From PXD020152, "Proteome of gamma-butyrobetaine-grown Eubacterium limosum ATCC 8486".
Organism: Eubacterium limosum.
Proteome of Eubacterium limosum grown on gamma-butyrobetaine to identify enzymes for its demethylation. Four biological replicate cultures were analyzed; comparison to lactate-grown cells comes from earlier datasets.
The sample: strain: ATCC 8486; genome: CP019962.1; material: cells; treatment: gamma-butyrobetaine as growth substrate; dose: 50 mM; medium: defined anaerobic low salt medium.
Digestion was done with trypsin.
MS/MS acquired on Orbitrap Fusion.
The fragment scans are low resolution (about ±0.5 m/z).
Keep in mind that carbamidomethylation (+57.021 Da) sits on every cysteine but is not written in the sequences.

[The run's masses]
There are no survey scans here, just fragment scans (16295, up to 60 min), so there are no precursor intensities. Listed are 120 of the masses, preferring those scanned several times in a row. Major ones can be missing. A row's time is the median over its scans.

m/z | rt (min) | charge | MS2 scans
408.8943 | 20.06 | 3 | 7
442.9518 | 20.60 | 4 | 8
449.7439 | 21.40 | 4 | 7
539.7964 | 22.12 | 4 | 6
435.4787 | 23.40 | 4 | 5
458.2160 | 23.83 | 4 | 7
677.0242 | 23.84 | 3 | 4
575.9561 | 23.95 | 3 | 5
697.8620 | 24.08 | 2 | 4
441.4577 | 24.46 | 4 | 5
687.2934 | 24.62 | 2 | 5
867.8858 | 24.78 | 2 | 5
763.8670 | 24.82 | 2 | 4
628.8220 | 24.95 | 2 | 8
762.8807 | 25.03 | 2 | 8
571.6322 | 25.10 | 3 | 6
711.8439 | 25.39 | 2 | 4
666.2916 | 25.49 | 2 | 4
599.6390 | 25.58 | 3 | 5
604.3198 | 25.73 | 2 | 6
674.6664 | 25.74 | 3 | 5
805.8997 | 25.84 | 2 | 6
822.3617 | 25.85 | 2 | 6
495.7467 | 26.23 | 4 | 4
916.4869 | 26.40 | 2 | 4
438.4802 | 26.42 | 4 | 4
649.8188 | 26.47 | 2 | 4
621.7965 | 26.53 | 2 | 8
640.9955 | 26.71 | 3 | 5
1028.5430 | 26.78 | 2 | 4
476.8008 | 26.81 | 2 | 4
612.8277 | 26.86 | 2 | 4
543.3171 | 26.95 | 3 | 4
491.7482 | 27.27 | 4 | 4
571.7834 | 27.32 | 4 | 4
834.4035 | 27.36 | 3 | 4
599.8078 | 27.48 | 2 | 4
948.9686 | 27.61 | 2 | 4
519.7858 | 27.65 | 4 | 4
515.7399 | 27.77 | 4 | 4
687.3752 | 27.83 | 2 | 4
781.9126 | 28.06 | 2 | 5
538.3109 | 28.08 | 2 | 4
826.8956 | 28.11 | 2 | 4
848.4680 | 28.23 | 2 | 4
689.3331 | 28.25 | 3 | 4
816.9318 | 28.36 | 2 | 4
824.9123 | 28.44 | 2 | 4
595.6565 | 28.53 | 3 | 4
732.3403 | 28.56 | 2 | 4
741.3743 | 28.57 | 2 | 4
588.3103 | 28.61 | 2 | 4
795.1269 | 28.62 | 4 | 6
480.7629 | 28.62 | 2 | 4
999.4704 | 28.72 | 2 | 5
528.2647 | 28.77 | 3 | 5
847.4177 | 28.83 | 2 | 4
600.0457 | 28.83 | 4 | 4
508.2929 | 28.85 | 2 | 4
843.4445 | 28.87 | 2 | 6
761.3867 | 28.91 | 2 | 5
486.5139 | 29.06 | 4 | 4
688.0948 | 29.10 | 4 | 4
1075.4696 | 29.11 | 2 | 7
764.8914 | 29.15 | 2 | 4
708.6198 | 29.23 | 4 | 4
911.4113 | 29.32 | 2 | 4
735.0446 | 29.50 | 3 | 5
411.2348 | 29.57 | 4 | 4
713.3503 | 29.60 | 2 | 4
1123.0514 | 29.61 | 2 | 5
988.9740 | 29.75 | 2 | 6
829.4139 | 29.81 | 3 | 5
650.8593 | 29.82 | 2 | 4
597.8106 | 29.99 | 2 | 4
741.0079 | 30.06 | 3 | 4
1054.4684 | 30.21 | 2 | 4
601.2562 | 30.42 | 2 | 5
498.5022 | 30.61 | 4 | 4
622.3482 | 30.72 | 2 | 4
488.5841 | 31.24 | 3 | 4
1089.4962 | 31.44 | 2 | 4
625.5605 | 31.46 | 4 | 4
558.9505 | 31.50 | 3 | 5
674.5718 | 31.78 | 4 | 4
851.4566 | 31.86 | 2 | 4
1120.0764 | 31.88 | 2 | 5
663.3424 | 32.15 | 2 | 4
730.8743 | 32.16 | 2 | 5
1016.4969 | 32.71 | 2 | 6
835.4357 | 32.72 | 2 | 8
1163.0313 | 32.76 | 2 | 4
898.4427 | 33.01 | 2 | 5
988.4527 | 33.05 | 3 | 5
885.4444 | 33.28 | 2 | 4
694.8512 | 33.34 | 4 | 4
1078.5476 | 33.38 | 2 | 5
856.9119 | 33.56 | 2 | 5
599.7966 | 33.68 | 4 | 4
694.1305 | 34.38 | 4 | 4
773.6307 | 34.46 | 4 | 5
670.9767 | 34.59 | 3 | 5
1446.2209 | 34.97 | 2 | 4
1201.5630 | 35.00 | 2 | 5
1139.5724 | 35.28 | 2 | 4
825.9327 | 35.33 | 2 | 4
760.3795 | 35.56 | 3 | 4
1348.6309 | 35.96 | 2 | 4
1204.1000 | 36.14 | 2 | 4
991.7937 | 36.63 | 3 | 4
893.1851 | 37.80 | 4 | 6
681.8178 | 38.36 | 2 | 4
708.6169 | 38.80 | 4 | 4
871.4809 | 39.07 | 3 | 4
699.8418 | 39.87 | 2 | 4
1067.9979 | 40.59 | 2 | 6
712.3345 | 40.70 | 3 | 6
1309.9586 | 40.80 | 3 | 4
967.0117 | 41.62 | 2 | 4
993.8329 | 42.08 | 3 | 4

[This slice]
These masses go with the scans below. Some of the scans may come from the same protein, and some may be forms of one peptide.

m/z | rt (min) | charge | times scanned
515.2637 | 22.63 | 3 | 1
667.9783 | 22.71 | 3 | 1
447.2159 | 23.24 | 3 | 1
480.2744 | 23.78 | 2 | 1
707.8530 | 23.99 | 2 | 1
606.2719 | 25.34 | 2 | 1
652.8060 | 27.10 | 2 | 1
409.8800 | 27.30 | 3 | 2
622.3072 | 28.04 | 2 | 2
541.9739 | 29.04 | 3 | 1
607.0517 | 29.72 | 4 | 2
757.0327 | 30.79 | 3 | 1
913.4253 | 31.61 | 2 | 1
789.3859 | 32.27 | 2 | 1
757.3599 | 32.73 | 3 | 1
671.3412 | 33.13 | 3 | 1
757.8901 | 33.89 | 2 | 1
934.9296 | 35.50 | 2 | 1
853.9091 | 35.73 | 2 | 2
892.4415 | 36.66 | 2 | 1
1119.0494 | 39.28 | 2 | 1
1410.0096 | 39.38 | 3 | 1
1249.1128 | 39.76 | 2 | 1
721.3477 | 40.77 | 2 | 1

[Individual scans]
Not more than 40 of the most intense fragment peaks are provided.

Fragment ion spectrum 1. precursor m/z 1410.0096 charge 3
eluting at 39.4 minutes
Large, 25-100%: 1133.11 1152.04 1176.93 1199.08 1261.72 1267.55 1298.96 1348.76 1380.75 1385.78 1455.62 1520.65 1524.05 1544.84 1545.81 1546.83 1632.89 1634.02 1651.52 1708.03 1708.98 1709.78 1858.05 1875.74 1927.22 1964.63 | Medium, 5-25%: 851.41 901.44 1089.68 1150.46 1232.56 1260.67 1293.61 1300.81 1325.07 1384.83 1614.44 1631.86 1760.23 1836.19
Leading candidate: no reliable match

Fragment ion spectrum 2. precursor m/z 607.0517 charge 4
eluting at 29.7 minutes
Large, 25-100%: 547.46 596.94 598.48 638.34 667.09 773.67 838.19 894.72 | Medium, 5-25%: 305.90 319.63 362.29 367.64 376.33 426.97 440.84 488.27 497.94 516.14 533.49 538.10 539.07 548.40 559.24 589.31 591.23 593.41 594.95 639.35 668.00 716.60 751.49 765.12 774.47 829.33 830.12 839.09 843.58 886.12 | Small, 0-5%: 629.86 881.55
Leading candidate: NDHTAVIENVEEVELEAETKR
Certainty: 0.99
Close rivals: none
Marked peaks: 319.63 is b6²⁺; 376.33 is b7²⁺; 440.84 is b8²⁺; 488.27 is y8²⁺; 497.94 is b9²⁺; 533.49 is y4; 547.46 is b10²⁺; 559.24 is y14³⁺; 593.41 is y10-H2O²⁺; 596.94 is y15³⁺; 629.86 is y16³⁺; 638.34 is b6; 639.35 is b6+i; 667.09 is y11²⁺; 716.60 is y12²⁺; 751.49 is b7; 773.67 is y13²⁺; 838.19 is y14²⁺; 894.72 is y15²⁺

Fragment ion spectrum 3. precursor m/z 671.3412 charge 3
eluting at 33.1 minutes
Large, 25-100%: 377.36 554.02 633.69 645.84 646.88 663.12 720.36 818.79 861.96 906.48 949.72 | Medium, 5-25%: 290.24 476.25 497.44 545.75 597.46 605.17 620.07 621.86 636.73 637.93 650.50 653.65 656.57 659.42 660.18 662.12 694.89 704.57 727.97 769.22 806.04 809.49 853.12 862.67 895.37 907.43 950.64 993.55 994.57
Leading candidate: IVHDSLVSAALWDEVSDR
Certainty: 0.99
Close rivals: none
Marked peaks: 290.24 is y2; 377.36 is y3; 476.25 is y4; 497.44 is b10²⁺; 545.75 is y9²⁺; 554.02 is b11²⁺; 633.69 is y17³⁺; 704.57 is b13²⁺; 720.36 is y6; 769.22 is b14²⁺; 809.49 is b15-H2O²⁺; 818.79 is b15²⁺; 853.12 is b16-H2O²⁺; 861.96 is b16²⁺; 906.48 is y7; 907.43 is y7+i; 949.72 is y17²⁺; 993.55 is b10

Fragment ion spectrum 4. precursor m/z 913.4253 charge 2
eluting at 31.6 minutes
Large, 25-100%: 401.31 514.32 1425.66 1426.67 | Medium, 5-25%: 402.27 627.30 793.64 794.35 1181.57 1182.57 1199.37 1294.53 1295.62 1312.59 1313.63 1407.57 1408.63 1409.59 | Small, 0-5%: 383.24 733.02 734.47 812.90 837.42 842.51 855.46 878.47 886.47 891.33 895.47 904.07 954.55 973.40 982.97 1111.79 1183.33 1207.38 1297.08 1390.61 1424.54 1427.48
Leading candidate: ECFDYQENILIPER
Certainty: 0.90
Close rivals: none
Marked peaks: 383.24 is y3-H2O; 401.31 is y3; 402.27 is y3+i; 514.32 is y4; 627.30 is y5; 837.42 is y7-NH3; 1181.57 is b9-H2O; 1199.37 is b9; 1294.53 is b10-H2O; 1295.62 is b10-NH3; 1312.59 is b10; 1313.63 is b10+i; 1407.57 is b11-H2O; 1408.63 is b11-NH3; 1409.59 is b11-NH3+i; 1425.66 is b11; 1426.67 is b11+i

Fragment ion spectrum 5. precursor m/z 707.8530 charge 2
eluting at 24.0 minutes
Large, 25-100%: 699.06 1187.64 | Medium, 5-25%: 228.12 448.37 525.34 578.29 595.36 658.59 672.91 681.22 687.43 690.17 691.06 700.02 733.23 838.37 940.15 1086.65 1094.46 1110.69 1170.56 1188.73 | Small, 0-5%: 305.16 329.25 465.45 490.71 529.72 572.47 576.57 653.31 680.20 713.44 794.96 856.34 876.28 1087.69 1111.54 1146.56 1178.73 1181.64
Leading candidate: VQTFNNSVGYASK
Certainty: 0.99
Close rivals: none
Marked peaks: 228.12 is b2; 305.16 is y3; 329.25 is b3; 448.37 is a4; 525.34 is y5; 572.47 is b5-H2O; 658.59 is y12²⁺; 687.43 is b6-NH3; 699.06 is parent-H2O²⁺; 1086.65 is y10; 1087.69 is y10+i; 1110.69 is b10; 1111.54 is b10+i; 1170.56 is y11-NH3; 1181.64 is b11; 1187.64 is y11; 1188.73 is y11+i

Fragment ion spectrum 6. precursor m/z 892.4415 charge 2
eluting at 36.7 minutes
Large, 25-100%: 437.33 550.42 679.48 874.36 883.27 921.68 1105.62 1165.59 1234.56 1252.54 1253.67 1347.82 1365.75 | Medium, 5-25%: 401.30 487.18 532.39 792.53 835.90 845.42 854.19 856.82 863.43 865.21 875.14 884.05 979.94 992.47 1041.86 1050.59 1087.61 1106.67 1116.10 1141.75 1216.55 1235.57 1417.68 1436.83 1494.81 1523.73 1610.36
Leading candidate: FLSALSDEELEIFDR
Certainty: 0.99
Close rivals: none
Marked peaks: 401.30 is b4-H2O; 437.33 is y3; 532.39 is b5; 550.42 is y4; 679.48 is y5; 792.53 is y6; 845.42 is b8-H2O; 863.43 is b8; 883.27 is parent-H2O²⁺; 921.68 is y7; 992.47 is b9; 1050.59 is y8; 1087.61 is b10-H2O; 1105.62 is b10; 1106.67 is b10+i; 1165.59 is y9; 1216.55 is b11-H2O; 1234.56 is b11; 1252.54 is y10; 1253.67 is y10+i; 1347.82 is b12; 1365.75 is y11; 1436.83 is y12; 1494.81 is b13; 1523.73 is y13

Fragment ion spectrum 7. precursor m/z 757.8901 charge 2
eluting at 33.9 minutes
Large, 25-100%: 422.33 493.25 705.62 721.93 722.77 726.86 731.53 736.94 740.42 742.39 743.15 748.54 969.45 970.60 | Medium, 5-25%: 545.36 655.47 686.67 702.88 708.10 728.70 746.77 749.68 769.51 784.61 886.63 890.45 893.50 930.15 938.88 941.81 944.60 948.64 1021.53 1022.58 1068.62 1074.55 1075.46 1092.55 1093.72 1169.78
Leading candidate: CALTVAEYLAFQK at M+1
Certainty: 0.99
Close rivals: none
Marked peaks: 422.33 is y3; 493.25 is y4; 545.36 is b5; 748.54 is parent-H2O²⁺; 769.51 is y6; 890.45 is b8-H2O; 969.45 is y8; 1021.53 is b9; 1068.62 is y9; 1074.55 is b10-H2O; 1092.55 is b10; 1169.78 is y10

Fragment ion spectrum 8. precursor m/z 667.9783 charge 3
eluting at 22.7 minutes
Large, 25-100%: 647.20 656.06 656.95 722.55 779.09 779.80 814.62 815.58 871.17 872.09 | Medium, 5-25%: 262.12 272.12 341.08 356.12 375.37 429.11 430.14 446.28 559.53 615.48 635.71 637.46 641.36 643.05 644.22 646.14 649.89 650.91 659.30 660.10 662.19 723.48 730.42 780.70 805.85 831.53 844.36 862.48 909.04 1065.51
Leading candidate: unknown

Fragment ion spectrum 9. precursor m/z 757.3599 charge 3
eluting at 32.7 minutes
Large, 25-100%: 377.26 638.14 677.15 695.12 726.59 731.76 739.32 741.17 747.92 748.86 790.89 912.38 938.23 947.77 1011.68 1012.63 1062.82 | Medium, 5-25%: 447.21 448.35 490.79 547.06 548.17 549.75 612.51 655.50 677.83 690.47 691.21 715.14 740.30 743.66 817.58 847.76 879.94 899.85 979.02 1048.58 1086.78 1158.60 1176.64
Leading candidate: NDHTAVIEN(+0.98)VEEVELEAETK
Certainty: 0.75
Close rivals: N(+0.98)DHTAVIENVEEVELEAETK (0.10)
Marked peaks, taking the likeliest candidate: 377.26 is y3; 448.35 is y4; 548.17 is b10²⁺; 612.51 is b11²⁺; 638.14 is b6 or y11²⁺; 677.15 is b12²⁺; 690.47 is y6; 726.59 is b13²⁺; 790.89 is b14²⁺; 847.76 is b15²⁺; 912.38 is b16²⁺; 947.77 is b17²⁺; 1062.82 is b19²⁺; 1176.64 is y10

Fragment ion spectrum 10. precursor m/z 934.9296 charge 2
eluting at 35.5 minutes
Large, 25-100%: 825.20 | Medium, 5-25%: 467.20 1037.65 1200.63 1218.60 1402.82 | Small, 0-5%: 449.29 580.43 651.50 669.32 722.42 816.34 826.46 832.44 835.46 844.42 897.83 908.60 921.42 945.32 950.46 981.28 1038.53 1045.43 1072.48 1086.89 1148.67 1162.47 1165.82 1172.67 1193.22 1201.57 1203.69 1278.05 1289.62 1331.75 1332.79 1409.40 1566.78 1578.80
Leading candidate: GYPGYMYSDLAALYER
Certainty: 0.99
Close rivals: none
Marked peaks: 467.20 is y3; 580.43 is y4; 651.50 is y5; 669.32 is b6; 825.20 is y14²⁺; 832.44 is b7; 835.46 is y7; 1037.65 is y9; 1038.53 is y9+i; 1218.60 is b11; 1289.62 is b12; 1331.75 is y11; 1332.79 is y11+i; 1402.82 is b13

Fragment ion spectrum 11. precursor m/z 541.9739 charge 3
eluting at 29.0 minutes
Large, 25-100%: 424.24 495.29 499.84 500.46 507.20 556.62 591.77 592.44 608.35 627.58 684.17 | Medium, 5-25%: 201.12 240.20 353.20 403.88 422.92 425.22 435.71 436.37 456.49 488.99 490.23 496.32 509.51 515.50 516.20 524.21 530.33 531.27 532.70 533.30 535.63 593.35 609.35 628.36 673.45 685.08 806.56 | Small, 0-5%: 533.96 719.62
Leading candidate: EQLAALKPELENLR
Certainty: 0.99
Close rivals: none
Marked peaks: 240.20 is b2-H2O; 353.20 is b3-H2O; 424.24 is b4-H2O; 435.71 is y7²⁺; 456.49 is y12³⁺; 495.29 is b5-H2O; 496.32 is b5-H2O+i; 499.84 is y8²⁺; 556.62 is y9²⁺; 591.77 is y10²⁺; 608.35 is b6-H2O; 627.58 is y11²⁺; 684.17 is y12²⁺

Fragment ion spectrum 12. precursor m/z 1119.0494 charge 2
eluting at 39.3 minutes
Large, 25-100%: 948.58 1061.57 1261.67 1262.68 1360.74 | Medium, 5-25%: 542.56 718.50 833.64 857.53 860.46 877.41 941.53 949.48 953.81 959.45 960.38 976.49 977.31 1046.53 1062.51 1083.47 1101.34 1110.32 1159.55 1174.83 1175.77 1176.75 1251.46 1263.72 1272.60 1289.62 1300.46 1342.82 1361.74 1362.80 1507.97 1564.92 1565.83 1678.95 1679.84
Leading candidate: SDENINGFVSLLDDTDTIIR
Certainty: 0.99
Close rivals: none
Marked peaks: 718.50 is y6; 833.64 is y7; 860.46 is b8-NH3; 877.41 is b8; 948.58 is y8; 949.48 is y8+i; 953.81 is y17²⁺; 959.45 is b9-NH3; 960.38 is b9-NH3+i; 976.49 is b9; 1046.53 is b10-NH3; 1061.57 is y9; 1062.51 is y9+i; 1110.32 is parent-H2O²⁺; 1159.55 is b11-NH3; 1174.83 is y10; 1175.77 is y10+i; 1261.67 is y11; 1262.68 is y11+i; 1272.60 is b12-NH3; 1289.62 is b12; 1342.82 is y12-H2O; 1360.74 is y12; 1361.74 is y12+i; 1507.97 is y13; 1564.92 is y14; 1678.95 is y15; 1679.84 is y15+i

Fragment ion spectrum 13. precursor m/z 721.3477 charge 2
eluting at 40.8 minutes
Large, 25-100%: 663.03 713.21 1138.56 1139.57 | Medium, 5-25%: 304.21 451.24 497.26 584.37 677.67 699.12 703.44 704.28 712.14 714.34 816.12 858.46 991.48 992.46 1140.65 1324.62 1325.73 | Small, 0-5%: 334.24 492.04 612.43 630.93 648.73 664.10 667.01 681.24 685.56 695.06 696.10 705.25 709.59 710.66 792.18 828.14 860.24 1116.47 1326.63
Leading candidate: LVLEEEDYFWV
Certainty: 0.99
Close rivals: none
Marked peaks: 304.21 is y2; 451.24 is y3; 584.37 is b5; 712.14 is parent-H2O²⁺; 858.46 is y6; 991.48 is b8; 992.46 is b8+i; 1116.47 is y8; 1138.56 is b9; 1139.57 is b9+i; 1324.62 is b10; 1325.73 is b10+i

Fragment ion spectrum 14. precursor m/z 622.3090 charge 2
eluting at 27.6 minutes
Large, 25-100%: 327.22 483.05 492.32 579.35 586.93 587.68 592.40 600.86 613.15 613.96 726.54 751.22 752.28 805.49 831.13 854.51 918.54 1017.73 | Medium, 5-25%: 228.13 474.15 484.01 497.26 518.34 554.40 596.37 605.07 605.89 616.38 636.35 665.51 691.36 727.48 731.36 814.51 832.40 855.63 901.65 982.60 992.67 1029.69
Leading candidate: FNQQFSPTFK
Certainty: 0.99
Close rivals: none
Marked peaks: 492.32 is y4; 518.34 is b4; 579.35 is y5; 613.15 is parent-H2O²⁺; 726.54 is y6; 727.48 is y6+i; 832.40 is b7-NH3; 854.51 is y7; 855.63 is y7+i; 982.60 is y8

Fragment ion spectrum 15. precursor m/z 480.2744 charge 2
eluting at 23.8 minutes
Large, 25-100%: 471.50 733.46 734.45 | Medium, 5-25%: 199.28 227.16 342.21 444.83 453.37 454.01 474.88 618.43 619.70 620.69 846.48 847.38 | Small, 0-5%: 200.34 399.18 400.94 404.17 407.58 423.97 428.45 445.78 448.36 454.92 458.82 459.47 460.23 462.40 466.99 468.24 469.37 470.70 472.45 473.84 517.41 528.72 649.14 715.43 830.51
Leading candidate: ILDTLQEK
Certainty: 0.99
Close rivals: none
Marked peaks: 199.28 is a2; 227.16 is b2; 342.21 is b3; 404.17 is y3; 471.50 is parent-H2O²⁺; 517.41 is y4; 618.43 is y5; 715.43 is y6-H2O; 733.46 is y6; 734.45 is y6+i; 846.48 is y7

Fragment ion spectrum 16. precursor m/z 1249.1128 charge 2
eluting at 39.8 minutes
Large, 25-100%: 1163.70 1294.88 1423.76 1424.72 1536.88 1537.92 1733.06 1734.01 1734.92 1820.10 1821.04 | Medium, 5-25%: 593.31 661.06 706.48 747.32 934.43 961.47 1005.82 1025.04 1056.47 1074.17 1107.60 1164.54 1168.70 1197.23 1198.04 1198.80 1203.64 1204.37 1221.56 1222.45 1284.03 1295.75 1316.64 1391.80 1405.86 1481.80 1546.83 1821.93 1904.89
Leading candidate: YGDDVQSPVIEMGTADIIVAFEK
Certainty: 0.99
Close rivals: none
Marked peaks: 593.31 is y5; 706.48 is y6; 747.32 is b7-H2O; 934.43 is y8; 961.47 is b9; 1005.82 is y9; 1056.47 is b10-H2O; 1163.70 is y11; 1164.54 is y11+i; 1203.64 is b11; 1294.88 is y12; 1295.75 is y12+i; 1316.64 is b12-H2O; 1391.80 is b13; 1405.86 is y13-H2O; 1423.76 is y13; 1536.88 is y14; 1537.92 is y14+i; 1546.83 is b15-NH3; 1733.06 is y16; 1734.01 is y16+i; 1820.10 is y17; 1904.89 is b18

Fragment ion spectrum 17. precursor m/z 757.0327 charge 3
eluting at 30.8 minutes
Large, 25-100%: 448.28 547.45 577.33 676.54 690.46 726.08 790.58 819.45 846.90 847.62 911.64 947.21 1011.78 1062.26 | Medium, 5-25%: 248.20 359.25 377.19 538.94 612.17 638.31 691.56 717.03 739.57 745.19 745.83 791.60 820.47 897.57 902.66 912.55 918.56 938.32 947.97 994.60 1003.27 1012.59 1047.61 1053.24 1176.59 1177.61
Against scan 2, this peptide measures about 156.10 Da lighter. Recurring here: that scan's b6 and b10²⁺. Moved by the same mass: that scan's y4 to 377.19 (y3 here).
Leading candidate: NDHTAVIENVEEVELEAETK
Certainty: 0.99
Close rivals: none
Marked peaks: 248.20 is y2; 359.25 is y3-H2O; 377.19 is y3; 448.28 is y4; 547.45 is b10²⁺; 577.33 is y5; 612.17 is b11²⁺; 638.31 is b6; 676.54 is b12²⁺; 690.46 is y6; 691.56 is y6+i; 717.03 is b13-H2O²⁺; 726.08 is b13²⁺; 790.58 is b14²⁺; 819.45 is y7; 820.47 is y7+i; 846.90 is b15²⁺; 902.66 is b16-H2O²⁺; 911.64 is b16²⁺; 918.56 is y8; 938.32 is b17-H2O²⁺ or b17-NH3²⁺; 947.21 is b17²⁺; 994.60 is b9; 1011.78 is b18²⁺; 1047.61 is y9; 1053.24 is b19-H2O²⁺; 1062.26 is b19²⁺; 1176.59 is y10; 1177.61 is y10+i

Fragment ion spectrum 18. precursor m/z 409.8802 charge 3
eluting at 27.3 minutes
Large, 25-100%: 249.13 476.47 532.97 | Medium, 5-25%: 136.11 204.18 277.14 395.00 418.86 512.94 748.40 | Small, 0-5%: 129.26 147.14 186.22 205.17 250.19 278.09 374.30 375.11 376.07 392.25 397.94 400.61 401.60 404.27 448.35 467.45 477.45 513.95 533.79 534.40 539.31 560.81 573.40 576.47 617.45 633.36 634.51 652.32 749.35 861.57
Leading candidate: YIDFLKEDGK
Certainty: 0.99
Close rivals: none
Marked peaks: 136.11 is Imm-Y; 204.18 is y2; 249.13 is a2; 277.14 is b2; 374.30 is b3-H2O; 375.11 is b3-H2O+i; 392.25 is b3; 418.86 is y7²⁺; 448.35 is y4; 467.45 is y8-H2O²⁺; 476.47 is y8²⁺; 512.94 is b8²⁺; 532.97 is y9²⁺

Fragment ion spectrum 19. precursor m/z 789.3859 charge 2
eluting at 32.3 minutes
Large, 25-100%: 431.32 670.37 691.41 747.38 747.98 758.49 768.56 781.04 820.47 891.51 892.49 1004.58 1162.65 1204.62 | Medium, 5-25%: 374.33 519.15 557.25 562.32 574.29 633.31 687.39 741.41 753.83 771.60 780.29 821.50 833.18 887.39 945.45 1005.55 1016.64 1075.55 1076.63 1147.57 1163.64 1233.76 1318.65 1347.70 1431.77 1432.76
Leading candidate: VMNASALAEEMGNLK
Certainty: 0.99
Close rivals: none
Marked peaks: 374.33 is y3; 431.32 is y4; 557.25 is b6-NH3; 562.32 is y5; 574.29 is b6; 670.37 is b7-NH3; 687.39 is b7; 691.41 is y6; 741.41 is b8-NH3; 758.49 is b8; 780.29 is parent-H2O²⁺; 820.47 is y7; 821.50 is y7+i; 887.39 is b9; 891.51 is y8; 892.49 is y8+i; 1004.58 is y9; 1005.55 is y9+i; 1016.64 is b10; 1075.55 is y10; 1076.63 is y10+i; 1147.57 is b11; 1162.65 is y11; 1163.64 is y11+i; 1204.62 is b12; 1233.76 is y12; 1318.65 is b13; 1347.70 is y13; 1431.77 is b14; 1432.76 is b14+i

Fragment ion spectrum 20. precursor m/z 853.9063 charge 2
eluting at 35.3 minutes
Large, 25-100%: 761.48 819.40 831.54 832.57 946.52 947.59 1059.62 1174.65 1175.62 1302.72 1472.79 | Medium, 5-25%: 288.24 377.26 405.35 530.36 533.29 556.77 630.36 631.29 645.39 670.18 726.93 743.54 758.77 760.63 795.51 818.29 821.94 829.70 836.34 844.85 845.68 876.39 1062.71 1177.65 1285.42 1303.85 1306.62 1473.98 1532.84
Leading candidate: SM(+15.99)GLQDIDWDEIIR
Certainty: 0.99
Close rivals: none
Marked peaks: 288.24 is y2; 377.26 is a4; 405.35 is b4; 530.36 is y4; 533.29 is b5; 630.36 is b6-H2O; 631.29 is b6-NH3; 645.39 is y5; 761.48 is b7; 831.54 is y6; 832.57 is y6+i; 844.85 is parent-H2O²⁺; 876.39 is b8; 946.52 is y7; 947.59 is y7+i; 1059.62 is y8; 1174.65 is y9; 1175.62 is y9+i; 1177.65 is b10; 1302.72 is y10; 1303.85 is y10+i; 1306.62 is b11; 1472.79 is y12; 1473.98 is y12+i; 1532.84 is b13

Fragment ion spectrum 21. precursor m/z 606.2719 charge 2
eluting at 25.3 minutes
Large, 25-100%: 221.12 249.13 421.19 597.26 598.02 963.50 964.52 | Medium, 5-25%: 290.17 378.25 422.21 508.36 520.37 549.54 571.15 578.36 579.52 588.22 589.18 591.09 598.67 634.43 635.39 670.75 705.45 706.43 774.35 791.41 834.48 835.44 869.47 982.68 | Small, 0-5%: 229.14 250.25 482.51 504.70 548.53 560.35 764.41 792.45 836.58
Leading candidate: TFEEANVMDR
Certainty: 0.99
Close rivals: none
Marked peaks: 221.12 is a2; 249.13 is b2; 290.17 is y2; 378.25 is b3; 421.19 is y3; 422.21 is y3+i; 482.51 is y8²⁺; 520.37 is y4; 560.35 is b5-H2O; 578.36 is b5; 597.26 is parent-H2O²⁺; 634.43 is y5; 635.39 is y5+i; 705.45 is y6; 706.43 is y6+i; 774.35 is b7-NH3; 791.41 is b7; 792.45 is b7+i; 834.48 is y7; 835.44 is y7+i; 963.50 is y8; 964.52 is y8+i

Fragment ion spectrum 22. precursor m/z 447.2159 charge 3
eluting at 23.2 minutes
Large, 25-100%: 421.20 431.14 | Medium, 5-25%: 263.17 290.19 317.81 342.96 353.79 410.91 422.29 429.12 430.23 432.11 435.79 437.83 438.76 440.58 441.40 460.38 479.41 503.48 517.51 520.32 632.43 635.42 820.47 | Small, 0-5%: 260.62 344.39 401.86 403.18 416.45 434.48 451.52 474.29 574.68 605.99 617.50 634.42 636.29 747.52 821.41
Compared with scan 21, this peptide measures about 128.10 Da heavier. Recurring here: that scan's y2, y3, y4 and y5.
Leading candidate: KTFEEANVMDR
Certainty: 0.99
Close rivals: none
Marked peaks: 290.19 is y2; 317.81 is y5²⁺; 410.91 is b7²⁺; 421.20 is y3; 422.29 is y3+i; 460.38 is b8²⁺; 520.32 is y4; 634.42 is y5; 635.42 is b5; 636.29 is b5+i; 820.47 is b7; 821.41 is b7+i

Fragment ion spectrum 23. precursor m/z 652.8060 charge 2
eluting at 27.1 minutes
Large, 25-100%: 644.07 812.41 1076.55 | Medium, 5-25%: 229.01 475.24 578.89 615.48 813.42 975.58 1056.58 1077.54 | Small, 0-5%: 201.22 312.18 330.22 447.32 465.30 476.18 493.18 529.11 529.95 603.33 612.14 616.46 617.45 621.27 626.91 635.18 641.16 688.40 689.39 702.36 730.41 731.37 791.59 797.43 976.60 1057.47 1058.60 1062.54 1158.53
Leading candidate: VETYPEFYEK
Certainty: 0.99
Close rivals: none
Marked peaks: 201.22 is a2; 229.01 is b2; 312.18 is b3-H2O; 330.22 is b3; 465.30 is a4; 475.24 is b4-H2O; 476.18 is b4-H2O+i; 493.18 is b4; 644.07 is parent-H2O²⁺; 812.41 is y6; 813.42 is y6+i; 975.58 is y7; 976.60 is y7+i; 1076.55 is y8; 1077.54 is y8+i; 1158.53 is b9

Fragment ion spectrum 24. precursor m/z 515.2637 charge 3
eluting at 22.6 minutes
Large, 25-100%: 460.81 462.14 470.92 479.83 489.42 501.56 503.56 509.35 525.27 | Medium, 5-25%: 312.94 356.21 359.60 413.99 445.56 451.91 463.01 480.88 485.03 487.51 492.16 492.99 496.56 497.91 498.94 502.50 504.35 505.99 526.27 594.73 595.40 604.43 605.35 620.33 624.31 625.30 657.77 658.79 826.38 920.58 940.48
Leading candidate: KVQTFNN(+0.98)SVGYASK
Certainty: 0.90
Close rivals: KVQTFN(+0.98)NSVGYASK (0.05)
Marked peaks, taking the likeliest candidate: 312.94 is y6²⁺; 356.21 is b3 or y7²⁺; 359.60 is b6²⁺; 413.99 is y8²⁺; 451.91 is b8-H2O²⁺; 460.81 is b8²⁺; 470.92 is y9²⁺; 509.35 is parent-H2O³⁺; 525.27 is y5; 526.27 is y5+i; 594.73 is y11²⁺; 604.43 is b5; 605.35 is b5+i; 620.33 is b11²⁺; 624.31 is y6; 625.30 is y6+i; 826.38 is y8; 920.58 is b8; 940.48 is y9

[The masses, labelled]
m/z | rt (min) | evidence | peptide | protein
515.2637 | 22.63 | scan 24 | KVQTFNN(+0.98)SVGYASK (site uncertain) | Type I-B CRISPR-associated protein Cas5 (A0AAC9QS55)
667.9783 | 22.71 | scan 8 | not assigned | -
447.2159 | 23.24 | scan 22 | KTFEEANVMDR | atpB
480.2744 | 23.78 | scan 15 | ILDTLQEK | Indolepyruvate oxidoreductase subunit beta (A0AAC9W4G2)
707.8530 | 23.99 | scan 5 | VQTFNNSVGYASK | Type I-B CRISPR-associated protein Cas5 (A0AAC9QS55)
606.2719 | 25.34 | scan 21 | TFEEANVMDR | atpB
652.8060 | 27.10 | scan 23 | VETYPEFYEK | Type I-B CRISPR-associated protein Cas5 (A0AAC9QS55)
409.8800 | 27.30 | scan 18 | YIDFLKEDGK | Indolepyruvate oxidoreductase subunit beta (A0AAC9W4G2)
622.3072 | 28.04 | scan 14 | FNQQFSPTFK | trpS
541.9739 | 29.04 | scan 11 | EQLAALKPELENLR | Uncharacterized protein (A0AAC9W4E0)
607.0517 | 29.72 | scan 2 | NDHTAVIENVEEVELEAETKR | Type I-B CRISPR-associated protein Cas5 (A0AAC9QS55)
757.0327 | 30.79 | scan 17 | NDHTAVIENVEEVELEAETK | Type I-B CRISPR-associated protein Cas5 (A0AAC9QS55)
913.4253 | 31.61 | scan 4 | ECFDYQENILIPER | Amino-acid carrier protein AlsT (A0A6N3G815)
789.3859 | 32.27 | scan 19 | VMNASALAEEMGNLK | Indolepyruvate oxidoreductase subunit beta (A0AAC9W4G2)
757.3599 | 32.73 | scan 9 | NDHTAVIEN(+0.98)VEEVELEAETK (site uncertain) | Type I-B CRISPR-associated protein Cas5 (A0AAC9QS55)
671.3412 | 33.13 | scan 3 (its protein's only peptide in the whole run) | IVHDSLVSAALWDEVSDR | pstB (rests on one peptide)
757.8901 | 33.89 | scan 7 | CALTVAEYLAFQK at M+1 | atpB
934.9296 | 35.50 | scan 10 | GYPGYMYSDLAALYER | atpB
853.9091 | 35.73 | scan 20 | SM(+15.99)GLQDIDWDEIIR | Indolepyruvate oxidoreductase subunit beta (A0AAC9W4G2)
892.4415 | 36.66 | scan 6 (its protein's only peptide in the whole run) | FLSALSDEELEIFDR | HTH marR-type domain-containing protein (A0AAC9QWD1) (rests on one peptide)
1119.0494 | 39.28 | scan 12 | SDENINGFVSLLDDTDTIIR | trpS
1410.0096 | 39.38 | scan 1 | not assigned | -
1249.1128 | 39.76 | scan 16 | YGDDVQSPVIEMGTADIIVAFEK | Indolepyruvate oxidoreductase subunit beta (A0AAC9W4G2)
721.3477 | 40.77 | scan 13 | LVLEEEDYFWV | Uncharacterized protein (A0AAC9W4E0)

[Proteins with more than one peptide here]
- Scans 2, 5, 9, 17, 23 and 24: 5 peptides of Type I-B CRISPR-associated protein Cas5 (B2M23_03895, A0AAC9QS55). These scans cover residues 55-64, 84-97 and 147-167 of its 246 residues.
- Scans 7, 10, 21 and 22: 4 peptides of V-type ATP synthase beta chain (atpB, A0AAC9QXH6). These scans cover residues 198-208, 229-241 and 274-289 of its 461 residues.
- Scans 11 and 13: 2 peptides of Uncharacterized protein (B2M23_15320, A0AAC9W4E0). These scans cover residues 42-55 and 59-69 of its 69 residues.
- Scans 12 and 14: 2 peptides of Tryptophan--tRNA ligase (trpS, A0AAC9W2Z0). These scans cover residues 167-176 and 202-221 of its 334 residues.
- Scans 15, 16, 18, 19 and 20: 5 peptides of Indolepyruvate oxidoreductase subunit beta (B2M23_17050, A0AAC9W4G2). These scans cover residues 55-77, 83-92, 116-123, 128-142 and 155-168 of its 191 residues.